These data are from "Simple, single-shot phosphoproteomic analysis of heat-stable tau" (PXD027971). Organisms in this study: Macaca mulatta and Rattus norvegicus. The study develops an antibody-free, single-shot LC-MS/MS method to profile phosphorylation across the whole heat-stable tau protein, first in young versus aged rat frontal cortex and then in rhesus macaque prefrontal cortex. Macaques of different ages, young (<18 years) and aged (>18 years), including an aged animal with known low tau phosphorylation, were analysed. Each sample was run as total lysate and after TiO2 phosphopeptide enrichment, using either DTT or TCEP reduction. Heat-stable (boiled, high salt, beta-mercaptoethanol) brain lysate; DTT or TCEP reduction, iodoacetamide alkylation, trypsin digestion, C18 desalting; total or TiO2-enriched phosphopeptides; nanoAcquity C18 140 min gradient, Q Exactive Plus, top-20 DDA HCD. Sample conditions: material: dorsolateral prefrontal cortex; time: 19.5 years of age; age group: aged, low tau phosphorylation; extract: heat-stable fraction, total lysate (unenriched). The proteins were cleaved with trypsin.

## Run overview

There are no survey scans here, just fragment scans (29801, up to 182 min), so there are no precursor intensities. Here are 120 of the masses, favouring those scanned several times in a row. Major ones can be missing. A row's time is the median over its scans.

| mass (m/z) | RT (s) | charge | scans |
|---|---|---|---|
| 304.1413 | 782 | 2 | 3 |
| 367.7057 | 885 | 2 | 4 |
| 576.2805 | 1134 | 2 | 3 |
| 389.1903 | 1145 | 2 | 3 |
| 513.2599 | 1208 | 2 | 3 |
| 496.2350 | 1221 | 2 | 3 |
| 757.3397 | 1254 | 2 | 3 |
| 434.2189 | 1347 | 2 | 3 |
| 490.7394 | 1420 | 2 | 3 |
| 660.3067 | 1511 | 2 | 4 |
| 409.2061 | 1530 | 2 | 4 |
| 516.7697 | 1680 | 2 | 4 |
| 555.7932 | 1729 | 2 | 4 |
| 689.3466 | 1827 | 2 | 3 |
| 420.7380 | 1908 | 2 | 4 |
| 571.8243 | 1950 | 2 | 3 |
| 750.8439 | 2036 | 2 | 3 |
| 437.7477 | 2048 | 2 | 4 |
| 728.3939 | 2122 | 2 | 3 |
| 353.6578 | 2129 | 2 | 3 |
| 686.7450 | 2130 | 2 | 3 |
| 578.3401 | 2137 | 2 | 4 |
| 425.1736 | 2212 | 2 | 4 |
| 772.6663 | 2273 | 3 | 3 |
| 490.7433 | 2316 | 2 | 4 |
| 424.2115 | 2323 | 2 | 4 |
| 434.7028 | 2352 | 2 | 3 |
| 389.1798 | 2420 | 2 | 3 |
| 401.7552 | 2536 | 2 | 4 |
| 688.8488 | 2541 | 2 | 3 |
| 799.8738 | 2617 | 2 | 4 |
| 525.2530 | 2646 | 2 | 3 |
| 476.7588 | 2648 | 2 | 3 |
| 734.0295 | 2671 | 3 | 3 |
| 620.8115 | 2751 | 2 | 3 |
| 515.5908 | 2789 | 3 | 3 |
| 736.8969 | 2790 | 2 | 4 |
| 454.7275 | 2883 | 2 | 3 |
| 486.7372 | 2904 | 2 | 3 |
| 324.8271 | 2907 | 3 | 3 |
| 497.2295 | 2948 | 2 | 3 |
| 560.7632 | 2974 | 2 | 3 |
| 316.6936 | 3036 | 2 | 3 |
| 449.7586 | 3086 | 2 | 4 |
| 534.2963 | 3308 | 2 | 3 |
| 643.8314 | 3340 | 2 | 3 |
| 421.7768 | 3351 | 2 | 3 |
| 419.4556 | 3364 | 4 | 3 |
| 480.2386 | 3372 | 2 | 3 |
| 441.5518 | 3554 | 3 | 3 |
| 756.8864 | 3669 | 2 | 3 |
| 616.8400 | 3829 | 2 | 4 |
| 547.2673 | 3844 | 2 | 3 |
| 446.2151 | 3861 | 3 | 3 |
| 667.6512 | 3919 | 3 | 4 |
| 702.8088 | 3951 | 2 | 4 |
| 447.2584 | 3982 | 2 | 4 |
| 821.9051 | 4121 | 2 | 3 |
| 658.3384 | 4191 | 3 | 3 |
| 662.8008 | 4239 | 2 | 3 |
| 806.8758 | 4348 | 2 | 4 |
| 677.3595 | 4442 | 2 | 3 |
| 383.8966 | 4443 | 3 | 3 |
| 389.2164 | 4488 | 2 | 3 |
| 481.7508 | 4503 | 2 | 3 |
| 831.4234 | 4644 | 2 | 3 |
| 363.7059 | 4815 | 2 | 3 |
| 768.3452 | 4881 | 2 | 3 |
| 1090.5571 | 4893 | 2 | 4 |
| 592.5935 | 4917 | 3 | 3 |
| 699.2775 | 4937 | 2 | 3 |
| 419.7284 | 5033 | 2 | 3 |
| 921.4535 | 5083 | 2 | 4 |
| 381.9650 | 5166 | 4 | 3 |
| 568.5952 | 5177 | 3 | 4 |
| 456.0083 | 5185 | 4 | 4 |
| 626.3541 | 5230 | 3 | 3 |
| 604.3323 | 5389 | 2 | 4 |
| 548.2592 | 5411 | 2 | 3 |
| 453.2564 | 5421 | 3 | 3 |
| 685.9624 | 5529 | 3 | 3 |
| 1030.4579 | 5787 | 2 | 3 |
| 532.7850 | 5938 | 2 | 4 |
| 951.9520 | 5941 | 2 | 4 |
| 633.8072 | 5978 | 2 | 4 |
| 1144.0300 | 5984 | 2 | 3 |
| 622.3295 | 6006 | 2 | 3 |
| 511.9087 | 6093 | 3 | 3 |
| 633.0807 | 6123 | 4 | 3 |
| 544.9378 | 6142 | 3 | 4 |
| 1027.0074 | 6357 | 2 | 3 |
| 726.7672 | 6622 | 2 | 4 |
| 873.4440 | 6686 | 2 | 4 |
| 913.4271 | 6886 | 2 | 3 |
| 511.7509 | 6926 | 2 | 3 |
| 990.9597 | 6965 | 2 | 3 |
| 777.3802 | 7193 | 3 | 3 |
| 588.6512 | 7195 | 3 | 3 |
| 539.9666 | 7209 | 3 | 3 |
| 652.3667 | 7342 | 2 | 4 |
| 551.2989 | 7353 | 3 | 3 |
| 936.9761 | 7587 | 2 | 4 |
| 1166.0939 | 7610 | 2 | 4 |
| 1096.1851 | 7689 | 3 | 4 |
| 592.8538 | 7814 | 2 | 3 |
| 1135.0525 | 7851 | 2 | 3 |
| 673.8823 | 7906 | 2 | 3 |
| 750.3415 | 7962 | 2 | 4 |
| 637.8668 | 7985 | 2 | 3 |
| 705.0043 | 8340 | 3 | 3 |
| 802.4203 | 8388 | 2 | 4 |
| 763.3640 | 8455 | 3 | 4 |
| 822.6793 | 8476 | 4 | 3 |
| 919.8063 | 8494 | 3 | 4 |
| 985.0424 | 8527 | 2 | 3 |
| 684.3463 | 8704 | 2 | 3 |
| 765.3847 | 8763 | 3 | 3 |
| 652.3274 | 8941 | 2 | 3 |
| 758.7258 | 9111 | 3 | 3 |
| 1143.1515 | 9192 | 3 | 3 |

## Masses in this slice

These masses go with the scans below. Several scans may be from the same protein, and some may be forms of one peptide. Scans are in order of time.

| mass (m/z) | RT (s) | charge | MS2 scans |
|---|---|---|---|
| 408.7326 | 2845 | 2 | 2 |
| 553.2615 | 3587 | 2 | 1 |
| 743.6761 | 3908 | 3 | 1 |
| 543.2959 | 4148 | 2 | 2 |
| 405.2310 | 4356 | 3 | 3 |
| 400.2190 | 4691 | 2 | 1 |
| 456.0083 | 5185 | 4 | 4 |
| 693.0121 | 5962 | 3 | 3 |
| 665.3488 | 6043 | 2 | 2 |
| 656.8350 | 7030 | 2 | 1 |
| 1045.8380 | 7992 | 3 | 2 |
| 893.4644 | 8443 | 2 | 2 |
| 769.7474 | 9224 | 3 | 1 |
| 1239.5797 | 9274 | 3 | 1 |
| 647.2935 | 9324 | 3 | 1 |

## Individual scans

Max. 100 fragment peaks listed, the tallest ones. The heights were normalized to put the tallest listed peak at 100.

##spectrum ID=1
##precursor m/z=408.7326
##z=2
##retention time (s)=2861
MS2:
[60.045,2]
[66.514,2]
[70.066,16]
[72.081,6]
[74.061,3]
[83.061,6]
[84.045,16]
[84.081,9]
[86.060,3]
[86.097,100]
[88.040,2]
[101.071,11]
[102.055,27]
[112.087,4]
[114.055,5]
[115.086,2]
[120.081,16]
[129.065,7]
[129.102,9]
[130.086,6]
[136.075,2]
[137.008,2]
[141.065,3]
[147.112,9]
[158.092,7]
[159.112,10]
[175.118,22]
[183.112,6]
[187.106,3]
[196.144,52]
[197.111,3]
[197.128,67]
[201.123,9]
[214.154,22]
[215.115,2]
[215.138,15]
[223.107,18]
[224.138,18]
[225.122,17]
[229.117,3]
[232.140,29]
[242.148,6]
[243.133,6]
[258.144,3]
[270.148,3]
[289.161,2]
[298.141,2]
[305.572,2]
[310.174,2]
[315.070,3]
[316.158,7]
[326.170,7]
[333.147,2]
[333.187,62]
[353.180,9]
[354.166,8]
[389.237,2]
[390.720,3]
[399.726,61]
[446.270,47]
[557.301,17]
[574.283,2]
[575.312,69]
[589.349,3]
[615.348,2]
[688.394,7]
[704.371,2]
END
First choice: QLEITGR
Conf.: 99%
Runners-up: none
Source protein: Syntaxin-1B (Stx1b, P61265, Rattus norvegicus) (or a close relative)
Fragment annotation:
74.061 Imm-T
84.045 Imm-E-H2O
86.097 Imm-L/I
101.071 a1
102.055 Imm-E
112.087 Imm-R-NH3
158.092 y1-NH3
175.118 y1
197.128 int(IT-H2O)
214.154 a2
215.115 y2-NH3
215.138 int(IT)
224.138 b2-H2O
225.122 b2-NH3
232.140 y2
242.148 b2
243.133 int(LE)
316.158 y3-NH3
333.187 y3
353.180 b3-H2O
354.166 b3-NH3
399.726 prec-H2O 2+
446.270 y4
557.301 y5-H2O
575.312 y5
688.394 y6

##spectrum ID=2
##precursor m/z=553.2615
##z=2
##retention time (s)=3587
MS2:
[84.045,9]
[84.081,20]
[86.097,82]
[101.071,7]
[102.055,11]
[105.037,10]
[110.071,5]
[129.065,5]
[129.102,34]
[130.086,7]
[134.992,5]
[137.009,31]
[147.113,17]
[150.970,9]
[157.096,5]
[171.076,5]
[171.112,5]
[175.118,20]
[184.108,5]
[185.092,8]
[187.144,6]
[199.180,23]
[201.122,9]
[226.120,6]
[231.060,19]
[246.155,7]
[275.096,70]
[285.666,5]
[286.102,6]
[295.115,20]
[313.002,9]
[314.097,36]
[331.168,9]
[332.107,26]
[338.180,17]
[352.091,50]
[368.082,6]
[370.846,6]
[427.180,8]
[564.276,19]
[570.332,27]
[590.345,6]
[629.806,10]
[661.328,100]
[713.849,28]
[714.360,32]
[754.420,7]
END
First choice: DDTIPPEYR
Conf.: 99%
Runners-up: none
Source protein: Calpastatin (CAST, A0A1D5QBH0)
Fragment annotation:
84.045 Imm-E-H2O
86.097 Imm-L/I
102.055 Imm-E
175.118 y1
231.060 b2
314.097 b3-H2O
331.168 y5 2+
332.107 b3
338.180 y2
427.180 b4-H2O
564.276 y4
661.328 y5

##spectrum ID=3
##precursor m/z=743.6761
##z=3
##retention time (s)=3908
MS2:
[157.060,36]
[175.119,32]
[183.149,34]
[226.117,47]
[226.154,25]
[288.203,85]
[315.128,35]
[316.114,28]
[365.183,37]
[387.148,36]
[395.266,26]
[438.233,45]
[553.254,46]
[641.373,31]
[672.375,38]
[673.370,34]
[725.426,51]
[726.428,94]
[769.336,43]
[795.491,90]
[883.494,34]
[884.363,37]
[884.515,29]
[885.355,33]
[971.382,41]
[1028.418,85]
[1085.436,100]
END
First choice: KAPLLASDSSSSGGSDSEDYQK
Conf.: 90%
Runners-up: none
Source protein: Protein phosphatase 6 regulatory subunit 2 (PPP6R2, F7EEC3)
Fragment annotation:
395.266 int(APLL)
438.233 y3
553.254 y4
769.336 y6
883.494 b9
884.363 y7
971.382 y8
1028.418 y9
1085.436 y10

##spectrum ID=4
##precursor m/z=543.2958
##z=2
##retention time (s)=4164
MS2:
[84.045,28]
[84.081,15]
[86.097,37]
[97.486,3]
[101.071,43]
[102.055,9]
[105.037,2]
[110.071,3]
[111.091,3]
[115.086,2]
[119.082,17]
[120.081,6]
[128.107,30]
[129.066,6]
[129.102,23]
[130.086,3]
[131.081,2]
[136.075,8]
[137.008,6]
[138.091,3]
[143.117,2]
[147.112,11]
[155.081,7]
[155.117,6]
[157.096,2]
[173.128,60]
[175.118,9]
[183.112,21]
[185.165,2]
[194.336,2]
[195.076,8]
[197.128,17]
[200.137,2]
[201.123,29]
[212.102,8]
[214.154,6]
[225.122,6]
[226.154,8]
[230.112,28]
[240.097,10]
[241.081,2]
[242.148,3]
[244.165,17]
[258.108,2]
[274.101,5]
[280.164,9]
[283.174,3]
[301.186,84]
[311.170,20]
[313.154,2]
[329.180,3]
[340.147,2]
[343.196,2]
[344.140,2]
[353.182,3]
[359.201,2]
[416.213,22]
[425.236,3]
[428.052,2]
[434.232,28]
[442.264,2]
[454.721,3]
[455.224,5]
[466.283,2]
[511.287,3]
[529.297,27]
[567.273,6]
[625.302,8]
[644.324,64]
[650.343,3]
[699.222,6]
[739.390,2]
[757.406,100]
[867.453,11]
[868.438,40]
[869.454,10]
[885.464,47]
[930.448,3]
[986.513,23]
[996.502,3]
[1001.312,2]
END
First choice: VTQLDLDGPK
Conf.: 99%
Runners-up: none
Source protein: PDGFA associated protein 1 (PDAP1, F7BKG0)
Fragment annotation:
84.045 Imm-Q-NH3
84.081 Imm-K-NH3
86.097 Imm-L/I
101.071 Imm-Q
129.102 y1-H2O
130.086 y1-NH3
147.112 y1
155.081 int(GP)
173.128 a2
183.112 b2-H2O
201.123 b2
212.102 int(TQ-H2O)
214.154 int(QL-CO)
226.154 y2-H2O
230.112 int(TQ)
242.148 int(QL)
244.165 y2
283.174 y3-H2O
301.186 y3
311.170 b3-H2O
329.180 b3
343.196 int(TQL)
416.213 y4
425.236 b4-NH3
434.232 y8-H2O 2+
442.264 b4
511.287 y5-H2O
529.297 y5
644.324 y6
739.390 y7-H2O
757.406 y7
867.453 y8-H2O
868.438 y8-NH3
885.464 y8
986.513 y9

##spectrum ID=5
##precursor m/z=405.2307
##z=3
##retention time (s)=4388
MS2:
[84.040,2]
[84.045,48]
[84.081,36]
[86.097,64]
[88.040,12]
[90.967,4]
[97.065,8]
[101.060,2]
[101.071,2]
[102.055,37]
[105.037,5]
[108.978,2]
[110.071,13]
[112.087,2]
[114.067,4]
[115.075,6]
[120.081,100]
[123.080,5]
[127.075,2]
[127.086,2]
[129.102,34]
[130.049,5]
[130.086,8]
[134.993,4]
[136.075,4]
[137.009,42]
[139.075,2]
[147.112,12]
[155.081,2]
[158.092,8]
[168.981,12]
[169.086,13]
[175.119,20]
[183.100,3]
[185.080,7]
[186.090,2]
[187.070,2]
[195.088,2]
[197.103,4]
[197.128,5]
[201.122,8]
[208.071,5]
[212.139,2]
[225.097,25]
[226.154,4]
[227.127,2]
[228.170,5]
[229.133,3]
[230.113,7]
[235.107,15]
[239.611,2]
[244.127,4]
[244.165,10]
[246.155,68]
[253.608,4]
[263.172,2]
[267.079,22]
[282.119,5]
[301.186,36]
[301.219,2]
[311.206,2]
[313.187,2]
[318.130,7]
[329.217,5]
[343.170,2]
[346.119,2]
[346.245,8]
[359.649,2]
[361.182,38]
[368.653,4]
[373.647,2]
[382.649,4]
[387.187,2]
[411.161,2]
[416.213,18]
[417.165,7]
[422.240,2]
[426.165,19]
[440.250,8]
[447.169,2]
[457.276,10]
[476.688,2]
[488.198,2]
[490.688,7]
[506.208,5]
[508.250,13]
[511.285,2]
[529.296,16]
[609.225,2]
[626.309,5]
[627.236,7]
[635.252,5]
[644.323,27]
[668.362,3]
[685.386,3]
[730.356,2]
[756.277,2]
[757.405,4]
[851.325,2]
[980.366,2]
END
Compared with scan 4, this peptide measures about 128.09 Da heavier. Recurring here: scan 4's y1, y2, y3, y4, y5, y6 and y7. Shifted by that mass: scan 4's b2 to 329.217 (b3 here), b3 to 457.276 (b4 here).
First choice: KVTQLDLDGPK
Conf.: 99%
Runners-up: none
Source protein: PDGFA associated protein 1 (PDAP1, F7BKG0)
Fragment annotation:
84.045 Imm-Q-NH3
84.081 Imm-K-NH3
86.097 Imm-L/I
88.040 Imm-D
101.071 Imm-Q
129.102 y1-H2O
130.086 y1-NH3
147.112 y1
226.154 y2-H2O
228.170 b2
244.165 y2
301.186 y3
301.219 a3
311.206 b3-H2O
329.217 b3
416.213 y4
440.250 b4-NH3
457.276 b4
511.285 y5-H2O
529.296 y5
626.309 y6-H2O
644.323 y6
668.362 b6-NH3
685.386 b6
757.405 y7

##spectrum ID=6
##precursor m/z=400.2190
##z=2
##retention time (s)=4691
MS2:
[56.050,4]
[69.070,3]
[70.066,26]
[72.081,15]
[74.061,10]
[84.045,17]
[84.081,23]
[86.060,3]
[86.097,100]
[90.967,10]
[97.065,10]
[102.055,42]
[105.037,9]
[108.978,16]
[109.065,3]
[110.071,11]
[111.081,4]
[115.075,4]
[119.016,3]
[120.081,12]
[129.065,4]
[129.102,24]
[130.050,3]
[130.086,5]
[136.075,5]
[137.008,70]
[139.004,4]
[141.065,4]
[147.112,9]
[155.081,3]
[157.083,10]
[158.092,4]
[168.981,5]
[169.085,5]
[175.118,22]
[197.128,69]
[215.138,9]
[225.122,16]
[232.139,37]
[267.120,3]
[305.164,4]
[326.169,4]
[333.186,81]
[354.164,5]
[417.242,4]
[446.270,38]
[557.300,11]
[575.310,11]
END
Compared with scan 1, this peptide measures about 17.03 Da lighter. The peaks in common include that scan's y1, y2, y3, y4 and y5. Moved by the same mass: scan 1's b2 to 225.122.
First choice: [Gln->pyro-Glu]-QLEITGR
Conf.: 99%
Runners-up: none
Source protein: Syntaxin-1B (Stx1b, P61265, Rattus norvegicus) (or a close relative)
Fragment annotation:
74.061 Imm-T
84.045 a1
86.097 Imm-L/I
102.055 Imm-E
158.092 y1-NH3
175.118 y1
197.128 a2
215.138 int(IT)
225.122 b2
232.139 y2
326.169 a3
333.186 y3
354.164 b3
446.270 y4
557.300 y5-H2O
575.310 y5

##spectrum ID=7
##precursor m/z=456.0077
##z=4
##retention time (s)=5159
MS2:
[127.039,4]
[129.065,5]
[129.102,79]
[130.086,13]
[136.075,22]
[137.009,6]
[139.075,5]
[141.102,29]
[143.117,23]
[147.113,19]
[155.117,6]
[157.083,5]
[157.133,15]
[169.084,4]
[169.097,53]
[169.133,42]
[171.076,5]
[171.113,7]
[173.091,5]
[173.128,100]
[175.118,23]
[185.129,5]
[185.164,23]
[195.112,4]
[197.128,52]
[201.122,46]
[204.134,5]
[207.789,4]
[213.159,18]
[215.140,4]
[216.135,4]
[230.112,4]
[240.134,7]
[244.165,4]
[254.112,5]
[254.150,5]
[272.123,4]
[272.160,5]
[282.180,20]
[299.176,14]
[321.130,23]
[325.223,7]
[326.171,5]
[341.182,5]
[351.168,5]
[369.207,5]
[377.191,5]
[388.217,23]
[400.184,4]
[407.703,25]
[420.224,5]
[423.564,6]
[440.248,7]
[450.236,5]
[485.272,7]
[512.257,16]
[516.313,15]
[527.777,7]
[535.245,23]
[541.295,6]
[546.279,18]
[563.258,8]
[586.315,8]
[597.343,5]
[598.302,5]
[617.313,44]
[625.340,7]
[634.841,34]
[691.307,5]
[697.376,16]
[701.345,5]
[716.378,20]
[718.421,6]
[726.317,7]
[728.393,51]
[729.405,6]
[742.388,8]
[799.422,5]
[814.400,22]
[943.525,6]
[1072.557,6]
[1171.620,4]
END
First choice: SLAPALPVESKPDKPSGK
Conf.: 99%
Runners-up: none
Source protein: Calpastatin (CAST, A0A1D5QBH0)
Fragment annotation:
129.102 y1-H2O
130.086 y1-NH3
147.113 y1
173.128 a2
201.122 b2
204.134 y2
240.134 int(APA)
244.165 a3
254.150 b3-H2O
272.160 b3
282.180 int(LAP)
326.171 int(PVE)
341.182 int(KPD)
369.207 b4
388.217 y4
423.564 y12 3+
440.248 b5
516.313 y5
527.777 y10-H2O 2+
541.295 int(PVESK)
586.315 y11 2+
634.841 y12 2+
728.393 y7
943.525 y9
1072.557 y10
1171.620 y11

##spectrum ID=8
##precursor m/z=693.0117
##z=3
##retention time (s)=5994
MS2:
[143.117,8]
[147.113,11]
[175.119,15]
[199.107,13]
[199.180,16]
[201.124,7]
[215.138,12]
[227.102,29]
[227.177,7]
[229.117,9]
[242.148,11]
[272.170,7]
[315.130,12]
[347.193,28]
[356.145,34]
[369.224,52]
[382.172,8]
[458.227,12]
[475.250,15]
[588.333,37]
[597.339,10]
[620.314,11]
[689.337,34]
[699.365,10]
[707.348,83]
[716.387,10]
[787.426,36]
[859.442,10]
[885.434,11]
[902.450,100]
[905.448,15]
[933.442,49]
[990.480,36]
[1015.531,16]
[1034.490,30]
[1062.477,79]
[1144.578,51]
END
First choice: ARQYTSPEEIDAQLQAEK
Conf.: 99%
Runners-up: none
Source protein: PDGFA associated protein 1 (PDAP1, F7BKG0)
Fragment annotation:
147.113 y1
199.107 int(PE-CO)
201.124 int(ID-CO)
227.102 int(PE)
229.117 int(ID)
242.148 int(QL)
315.130 int(DAQ)
347.193 y3
356.145 int(PEE)
458.227 y4-NH3
475.250 y4
588.333 y5
620.314 b5
689.337 b6-H2O
699.365 y6-NH3
707.348 b6
716.387 y6
787.426 y7
885.434 y8-NH3
902.450 y8
905.448 a8
933.442 b8
1015.531 y9
1034.490 a9
1062.477 b9
1144.578 y10

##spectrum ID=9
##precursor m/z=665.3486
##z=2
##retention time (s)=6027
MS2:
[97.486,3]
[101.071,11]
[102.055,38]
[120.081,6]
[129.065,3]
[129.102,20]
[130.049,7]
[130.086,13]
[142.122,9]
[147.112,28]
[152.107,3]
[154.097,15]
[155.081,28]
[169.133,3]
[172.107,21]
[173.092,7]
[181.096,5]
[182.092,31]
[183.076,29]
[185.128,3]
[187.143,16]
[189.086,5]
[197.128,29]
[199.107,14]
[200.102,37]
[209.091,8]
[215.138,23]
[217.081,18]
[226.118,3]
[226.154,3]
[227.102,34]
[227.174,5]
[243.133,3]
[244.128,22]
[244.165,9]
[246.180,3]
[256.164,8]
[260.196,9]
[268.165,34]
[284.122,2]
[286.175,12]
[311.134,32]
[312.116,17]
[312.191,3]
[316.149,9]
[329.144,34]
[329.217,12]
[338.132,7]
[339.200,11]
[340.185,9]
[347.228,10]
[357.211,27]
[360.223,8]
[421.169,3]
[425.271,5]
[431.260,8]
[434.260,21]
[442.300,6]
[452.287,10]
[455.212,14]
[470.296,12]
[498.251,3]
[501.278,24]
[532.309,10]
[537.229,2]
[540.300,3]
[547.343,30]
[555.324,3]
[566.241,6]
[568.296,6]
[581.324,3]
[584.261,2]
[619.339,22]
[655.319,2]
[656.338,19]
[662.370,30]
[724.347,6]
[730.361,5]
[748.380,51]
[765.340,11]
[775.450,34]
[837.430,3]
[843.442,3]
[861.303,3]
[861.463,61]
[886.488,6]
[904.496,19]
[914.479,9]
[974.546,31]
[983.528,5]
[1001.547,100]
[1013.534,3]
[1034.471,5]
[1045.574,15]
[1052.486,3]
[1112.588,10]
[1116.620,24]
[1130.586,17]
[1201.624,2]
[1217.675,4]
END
First choice: QAEPELDLSSIK
Conf.: 99%
Runners-up: none
Source protein: Calpastatin (CAST, A0A1D5QBH0)
Fragment annotation:
101.071 a1
102.055 Imm-E
129.102 y1-H2O
130.086 y1-NH3
147.112 y1
172.107 a2
182.092 b2-H2O
183.076 b2-NH3
199.107 int(EP-CO)
200.102 b2
209.091 int(EP-H2O)
227.102 int(EP)
243.133 int(EL)
260.196 y2
311.134 b3-H2O
312.116 b3-NH3
316.149 int(DLS)
329.144 b3
329.217 y3-H2O
340.185 int(PEL)
347.228 y3
434.260 y4
455.212 int(PELD)
501.278 y9 2+
537.229 b5-H2O
547.343 y5
568.296 int(PELDL)
656.338 prec-H2O 2+
662.370 y6
765.340 b7-H2O
775.450 y7
886.488 y8-H2O
904.496 y8
983.528 y9-H2O
1001.547 y9
1052.486 b10-H2O
1112.588 y10-H2O
1130.586 y10
1201.624 y11
Another precursor seems to contribute: LTAALLESTANVK, charge 2, m/z 665.88; its peaks: b2 215.138, y2 246.180, b3 286.175, b4 357.211, y3 360.223, y4 431.260, b5 470.296, y5 532.309, y6 619.339, y7 748.380, y8 861.463, y9 974.546, y11 1116.620, y12 1217.675

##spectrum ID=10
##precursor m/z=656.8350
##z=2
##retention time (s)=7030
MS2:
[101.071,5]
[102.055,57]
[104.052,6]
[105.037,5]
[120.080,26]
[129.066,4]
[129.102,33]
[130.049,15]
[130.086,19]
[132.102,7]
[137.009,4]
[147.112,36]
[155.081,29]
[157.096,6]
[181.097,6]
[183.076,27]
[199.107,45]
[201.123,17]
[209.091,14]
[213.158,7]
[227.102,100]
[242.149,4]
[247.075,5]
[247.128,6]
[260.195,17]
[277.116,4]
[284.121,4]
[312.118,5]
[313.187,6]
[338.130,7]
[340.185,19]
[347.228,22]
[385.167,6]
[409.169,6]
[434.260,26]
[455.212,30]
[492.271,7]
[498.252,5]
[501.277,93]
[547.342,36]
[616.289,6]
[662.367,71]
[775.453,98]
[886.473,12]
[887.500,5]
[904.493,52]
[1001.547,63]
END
Relative to scan 9, this peptide measures about 17.03 Da lighter. The peaks in common include scan 9's y3, y4, y5, y6, y7, y8, y9 and y9 2+. Moved by the same mass: that scan's b2 to 183.076, b3 to 312.118.
First choice: [Gln->pyro-Glu]-QAEPELDLSSIK
Conf.: 99%
Runners-up: none
Source protein: Calpastatin (CAST, A0A1D5QBH0)
Fragment annotation:
101.071 Imm-Q
102.055 Imm-E
129.102 y1-H2O
130.086 y1-NH3
147.112 y1
155.081 a2
183.076 b2
199.107 int(EP-CO)
201.123 int(LS)
209.091 int(EP-H2O)
227.102 int(EP)
260.195 y2
284.121 a3
312.118 b3
340.185 int(PEL)
347.228 y3
409.169 b4
434.260 y4
455.212 int(PELD)
492.271 y9-H2O 2+
501.277 y9 2+
547.342 y5
662.367 y6
775.453 y7
904.493 y8
1001.547 y9

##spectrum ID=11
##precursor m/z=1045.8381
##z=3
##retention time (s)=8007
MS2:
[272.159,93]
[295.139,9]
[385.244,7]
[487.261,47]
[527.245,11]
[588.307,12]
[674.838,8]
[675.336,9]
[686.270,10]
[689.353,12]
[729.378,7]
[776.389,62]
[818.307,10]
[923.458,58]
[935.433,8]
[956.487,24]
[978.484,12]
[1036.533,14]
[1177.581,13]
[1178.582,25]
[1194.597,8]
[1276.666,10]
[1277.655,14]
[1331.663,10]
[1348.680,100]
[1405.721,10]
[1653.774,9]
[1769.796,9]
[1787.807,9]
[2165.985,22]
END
First choice: TVAISDAAQLPHDYCTTPGGTLFSTTPGGTR
Conf.: 90%
Runners-up: none
Source protein: Eukaryotic translation initiation factor 4E-binding protein 2 (EIF4EBP2, F7FDD1)
Fragment annotation:
272.159 b3
385.244 b4
487.261 y5
588.307 y6
674.838 y14 2+
675.336 y14 2+ M+1
689.353 y7
729.378 b8
776.389 y8
923.458 y9
1036.533 y10
1177.581 y12-NH3
1194.597 y12
1331.663 y14-NH3
1348.680 y14
1653.774 y17
1769.796 b17-H2O
1787.807 b17
2165.985 y21

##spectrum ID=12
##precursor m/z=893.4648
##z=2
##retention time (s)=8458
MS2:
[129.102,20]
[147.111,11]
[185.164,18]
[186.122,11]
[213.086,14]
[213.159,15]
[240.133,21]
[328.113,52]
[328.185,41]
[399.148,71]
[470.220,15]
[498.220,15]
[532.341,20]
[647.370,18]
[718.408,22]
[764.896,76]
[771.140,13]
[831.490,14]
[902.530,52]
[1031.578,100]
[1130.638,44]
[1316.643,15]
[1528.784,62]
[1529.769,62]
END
First choice: GTVPDDAVEALADSLGKK
Conf.: 99%
Runners-up: none
Source protein: Calpastatin (CAST, A0A1D5QBH0)
Fragment annotation:
129.102 y1-H2O
147.111 y1
186.122 int(GK)
213.086 int(PD)
240.133 b3-H2O
328.113 int(PDD)
399.148 int(PDDA)
470.220 b5
498.220 int(PDDAV)
532.341 y5
647.370 y6
718.408 y7
764.896 y15 2+
831.490 y8
902.530 y9
1031.578 y10
1130.638 y11
1528.784 y15

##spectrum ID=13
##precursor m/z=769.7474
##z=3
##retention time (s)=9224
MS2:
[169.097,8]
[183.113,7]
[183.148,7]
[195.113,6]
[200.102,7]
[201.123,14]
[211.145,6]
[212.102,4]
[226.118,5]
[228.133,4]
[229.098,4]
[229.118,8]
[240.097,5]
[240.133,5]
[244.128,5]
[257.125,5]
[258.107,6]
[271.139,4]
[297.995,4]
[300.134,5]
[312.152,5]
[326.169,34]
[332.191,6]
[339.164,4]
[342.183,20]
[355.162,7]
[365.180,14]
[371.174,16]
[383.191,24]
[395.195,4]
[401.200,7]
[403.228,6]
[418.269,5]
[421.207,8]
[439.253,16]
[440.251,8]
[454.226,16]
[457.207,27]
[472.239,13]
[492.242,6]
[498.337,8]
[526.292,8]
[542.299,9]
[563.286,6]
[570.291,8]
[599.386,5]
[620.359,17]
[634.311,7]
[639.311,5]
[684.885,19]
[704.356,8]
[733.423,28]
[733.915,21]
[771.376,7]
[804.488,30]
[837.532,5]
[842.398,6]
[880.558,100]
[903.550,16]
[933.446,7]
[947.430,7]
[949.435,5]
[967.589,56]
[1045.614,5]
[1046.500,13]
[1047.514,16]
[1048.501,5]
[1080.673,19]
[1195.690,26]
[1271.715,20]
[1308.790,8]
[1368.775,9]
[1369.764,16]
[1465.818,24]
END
First choice: EVTAAPAMAPPPEAAVAITTALSK
Conf.: 99%
Runners-up: none
Source protein: Protein phosphatase 6 regulatory subunit 2 (PPP6R2, F7EEC3)
Fragment annotation:
201.123 a2
226.118 int(TAA-H2O)
229.118 b2
240.133 int(AAP)
244.128 int(TAA)
300.134 int(PAM)
312.152 b3-H2O
371.174 int(APAM)
383.191 b4-H2O
395.195 int(PPEA)
401.200 b4
418.269 y4
421.207 int(PPPE)
454.226 b5-H2O
472.239 b5
492.242 int(PPPEA)
620.359 y6
684.885 y14 2+
733.423 y15 2+
771.376 b8
804.488 y8
842.398 b9
903.550 y9
1045.614 y11
1271.715 y13
1368.775 y14
1465.818 y15

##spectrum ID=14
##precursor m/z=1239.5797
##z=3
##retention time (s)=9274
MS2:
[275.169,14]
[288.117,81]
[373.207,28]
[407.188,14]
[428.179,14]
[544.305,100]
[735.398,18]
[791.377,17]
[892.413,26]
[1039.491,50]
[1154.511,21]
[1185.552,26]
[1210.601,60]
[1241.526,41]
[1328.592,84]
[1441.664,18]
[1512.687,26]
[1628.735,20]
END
First choice: TEGITGPPPDSLKPMGPDDAIDALSSDFTCGSPTAAGK
Conf.: 90%
Runners-up: none
Source protein: Calpastatin (CAST, A0A1D5QBH0)
Fragment annotation:
275.169 y3
288.117 b3
407.188 int(PPPD)
544.305 y6
791.377 y9
892.413 y10
1039.491 y11
1154.511 y12
1241.526 y13
1328.592 y14
1441.664 y15
1512.687 y16

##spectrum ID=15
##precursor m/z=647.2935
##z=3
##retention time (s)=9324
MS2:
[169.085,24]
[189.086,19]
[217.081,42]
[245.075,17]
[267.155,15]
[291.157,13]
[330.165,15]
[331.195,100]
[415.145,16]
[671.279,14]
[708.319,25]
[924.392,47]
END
First choice: SESELIDELSEDFDPSK
Conf.: 90%
Runners-up: none
Source protein: Calpastatin (CAST, A0A1D5QBH0)
Fragment annotation:
189.086 a2
217.081 b2
245.075 int(DE)
330.165 int(SEL)
331.195 y3
415.145 b4-H2O
708.319 y6
924.392 y8

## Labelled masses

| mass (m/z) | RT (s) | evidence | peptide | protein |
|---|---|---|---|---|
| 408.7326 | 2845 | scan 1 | QLEITGR | Stx1b (or a close relative) |
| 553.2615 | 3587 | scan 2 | DDTIPPEYR | CAST |
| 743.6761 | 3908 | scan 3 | KAPLLASDSSSSGGSDSEDYQK | PPP6R2 |
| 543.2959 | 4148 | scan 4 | VTQLDLDGPK | PDAP1 |
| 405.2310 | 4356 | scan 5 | KVTQLDLDGPK | PDAP1 |
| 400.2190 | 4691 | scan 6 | [Gln->pyro-Glu]-QLEITGR | Stx1b (or a close relative) |
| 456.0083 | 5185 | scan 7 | SLAPALPVESKPDKPSGK | CAST |
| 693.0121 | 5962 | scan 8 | ARQYTSPEEIDAQLQAEK | PDAP1 |
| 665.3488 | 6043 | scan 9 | QAEPELDLSSIK | CAST |
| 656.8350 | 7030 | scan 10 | [Gln->pyro-Glu]-QAEPELDLSSIK | CAST |
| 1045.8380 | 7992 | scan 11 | TVAISDAAQLPHDYCTTPGGTLFSTTPGGTR | EIF4EBP2 |
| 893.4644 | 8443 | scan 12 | GTVPDDAVEALADSLGKK | CAST |
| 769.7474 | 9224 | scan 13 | EVTAAPAMAPPPEAAVAITTALSK | PPP6R2 |
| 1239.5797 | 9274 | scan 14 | TEGITGPPPDSLKPMGPDDAIDALSSDFTCGSPTAAGK | CAST |
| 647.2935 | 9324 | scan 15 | SESELIDELSEDFDPSK | CAST |

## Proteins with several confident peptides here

- Scans 2, 7, 9, 10, 12, 14 and 15: 6 peptides of Calpastatin (CAST, A0A1D5QBH0). These scans cover residues 201-218, 280-317, 370-381, 432-448, 495-512 and 679-687 of its 781 residues.
- Scans 3 and 13: 2 peptides of Protein phosphatase 6 regulatory subunit 2 (PPP6R2, F7EEC3). These scans cover residues 811-832 and 881-904 of its 962 residues.
- Scans 4, 5 and 8: 3 peptides of PDGFA associated protein 1 (PDAP1, F7BKG0). These scans cover residues 24-41 and 105-115 of its 191 residues.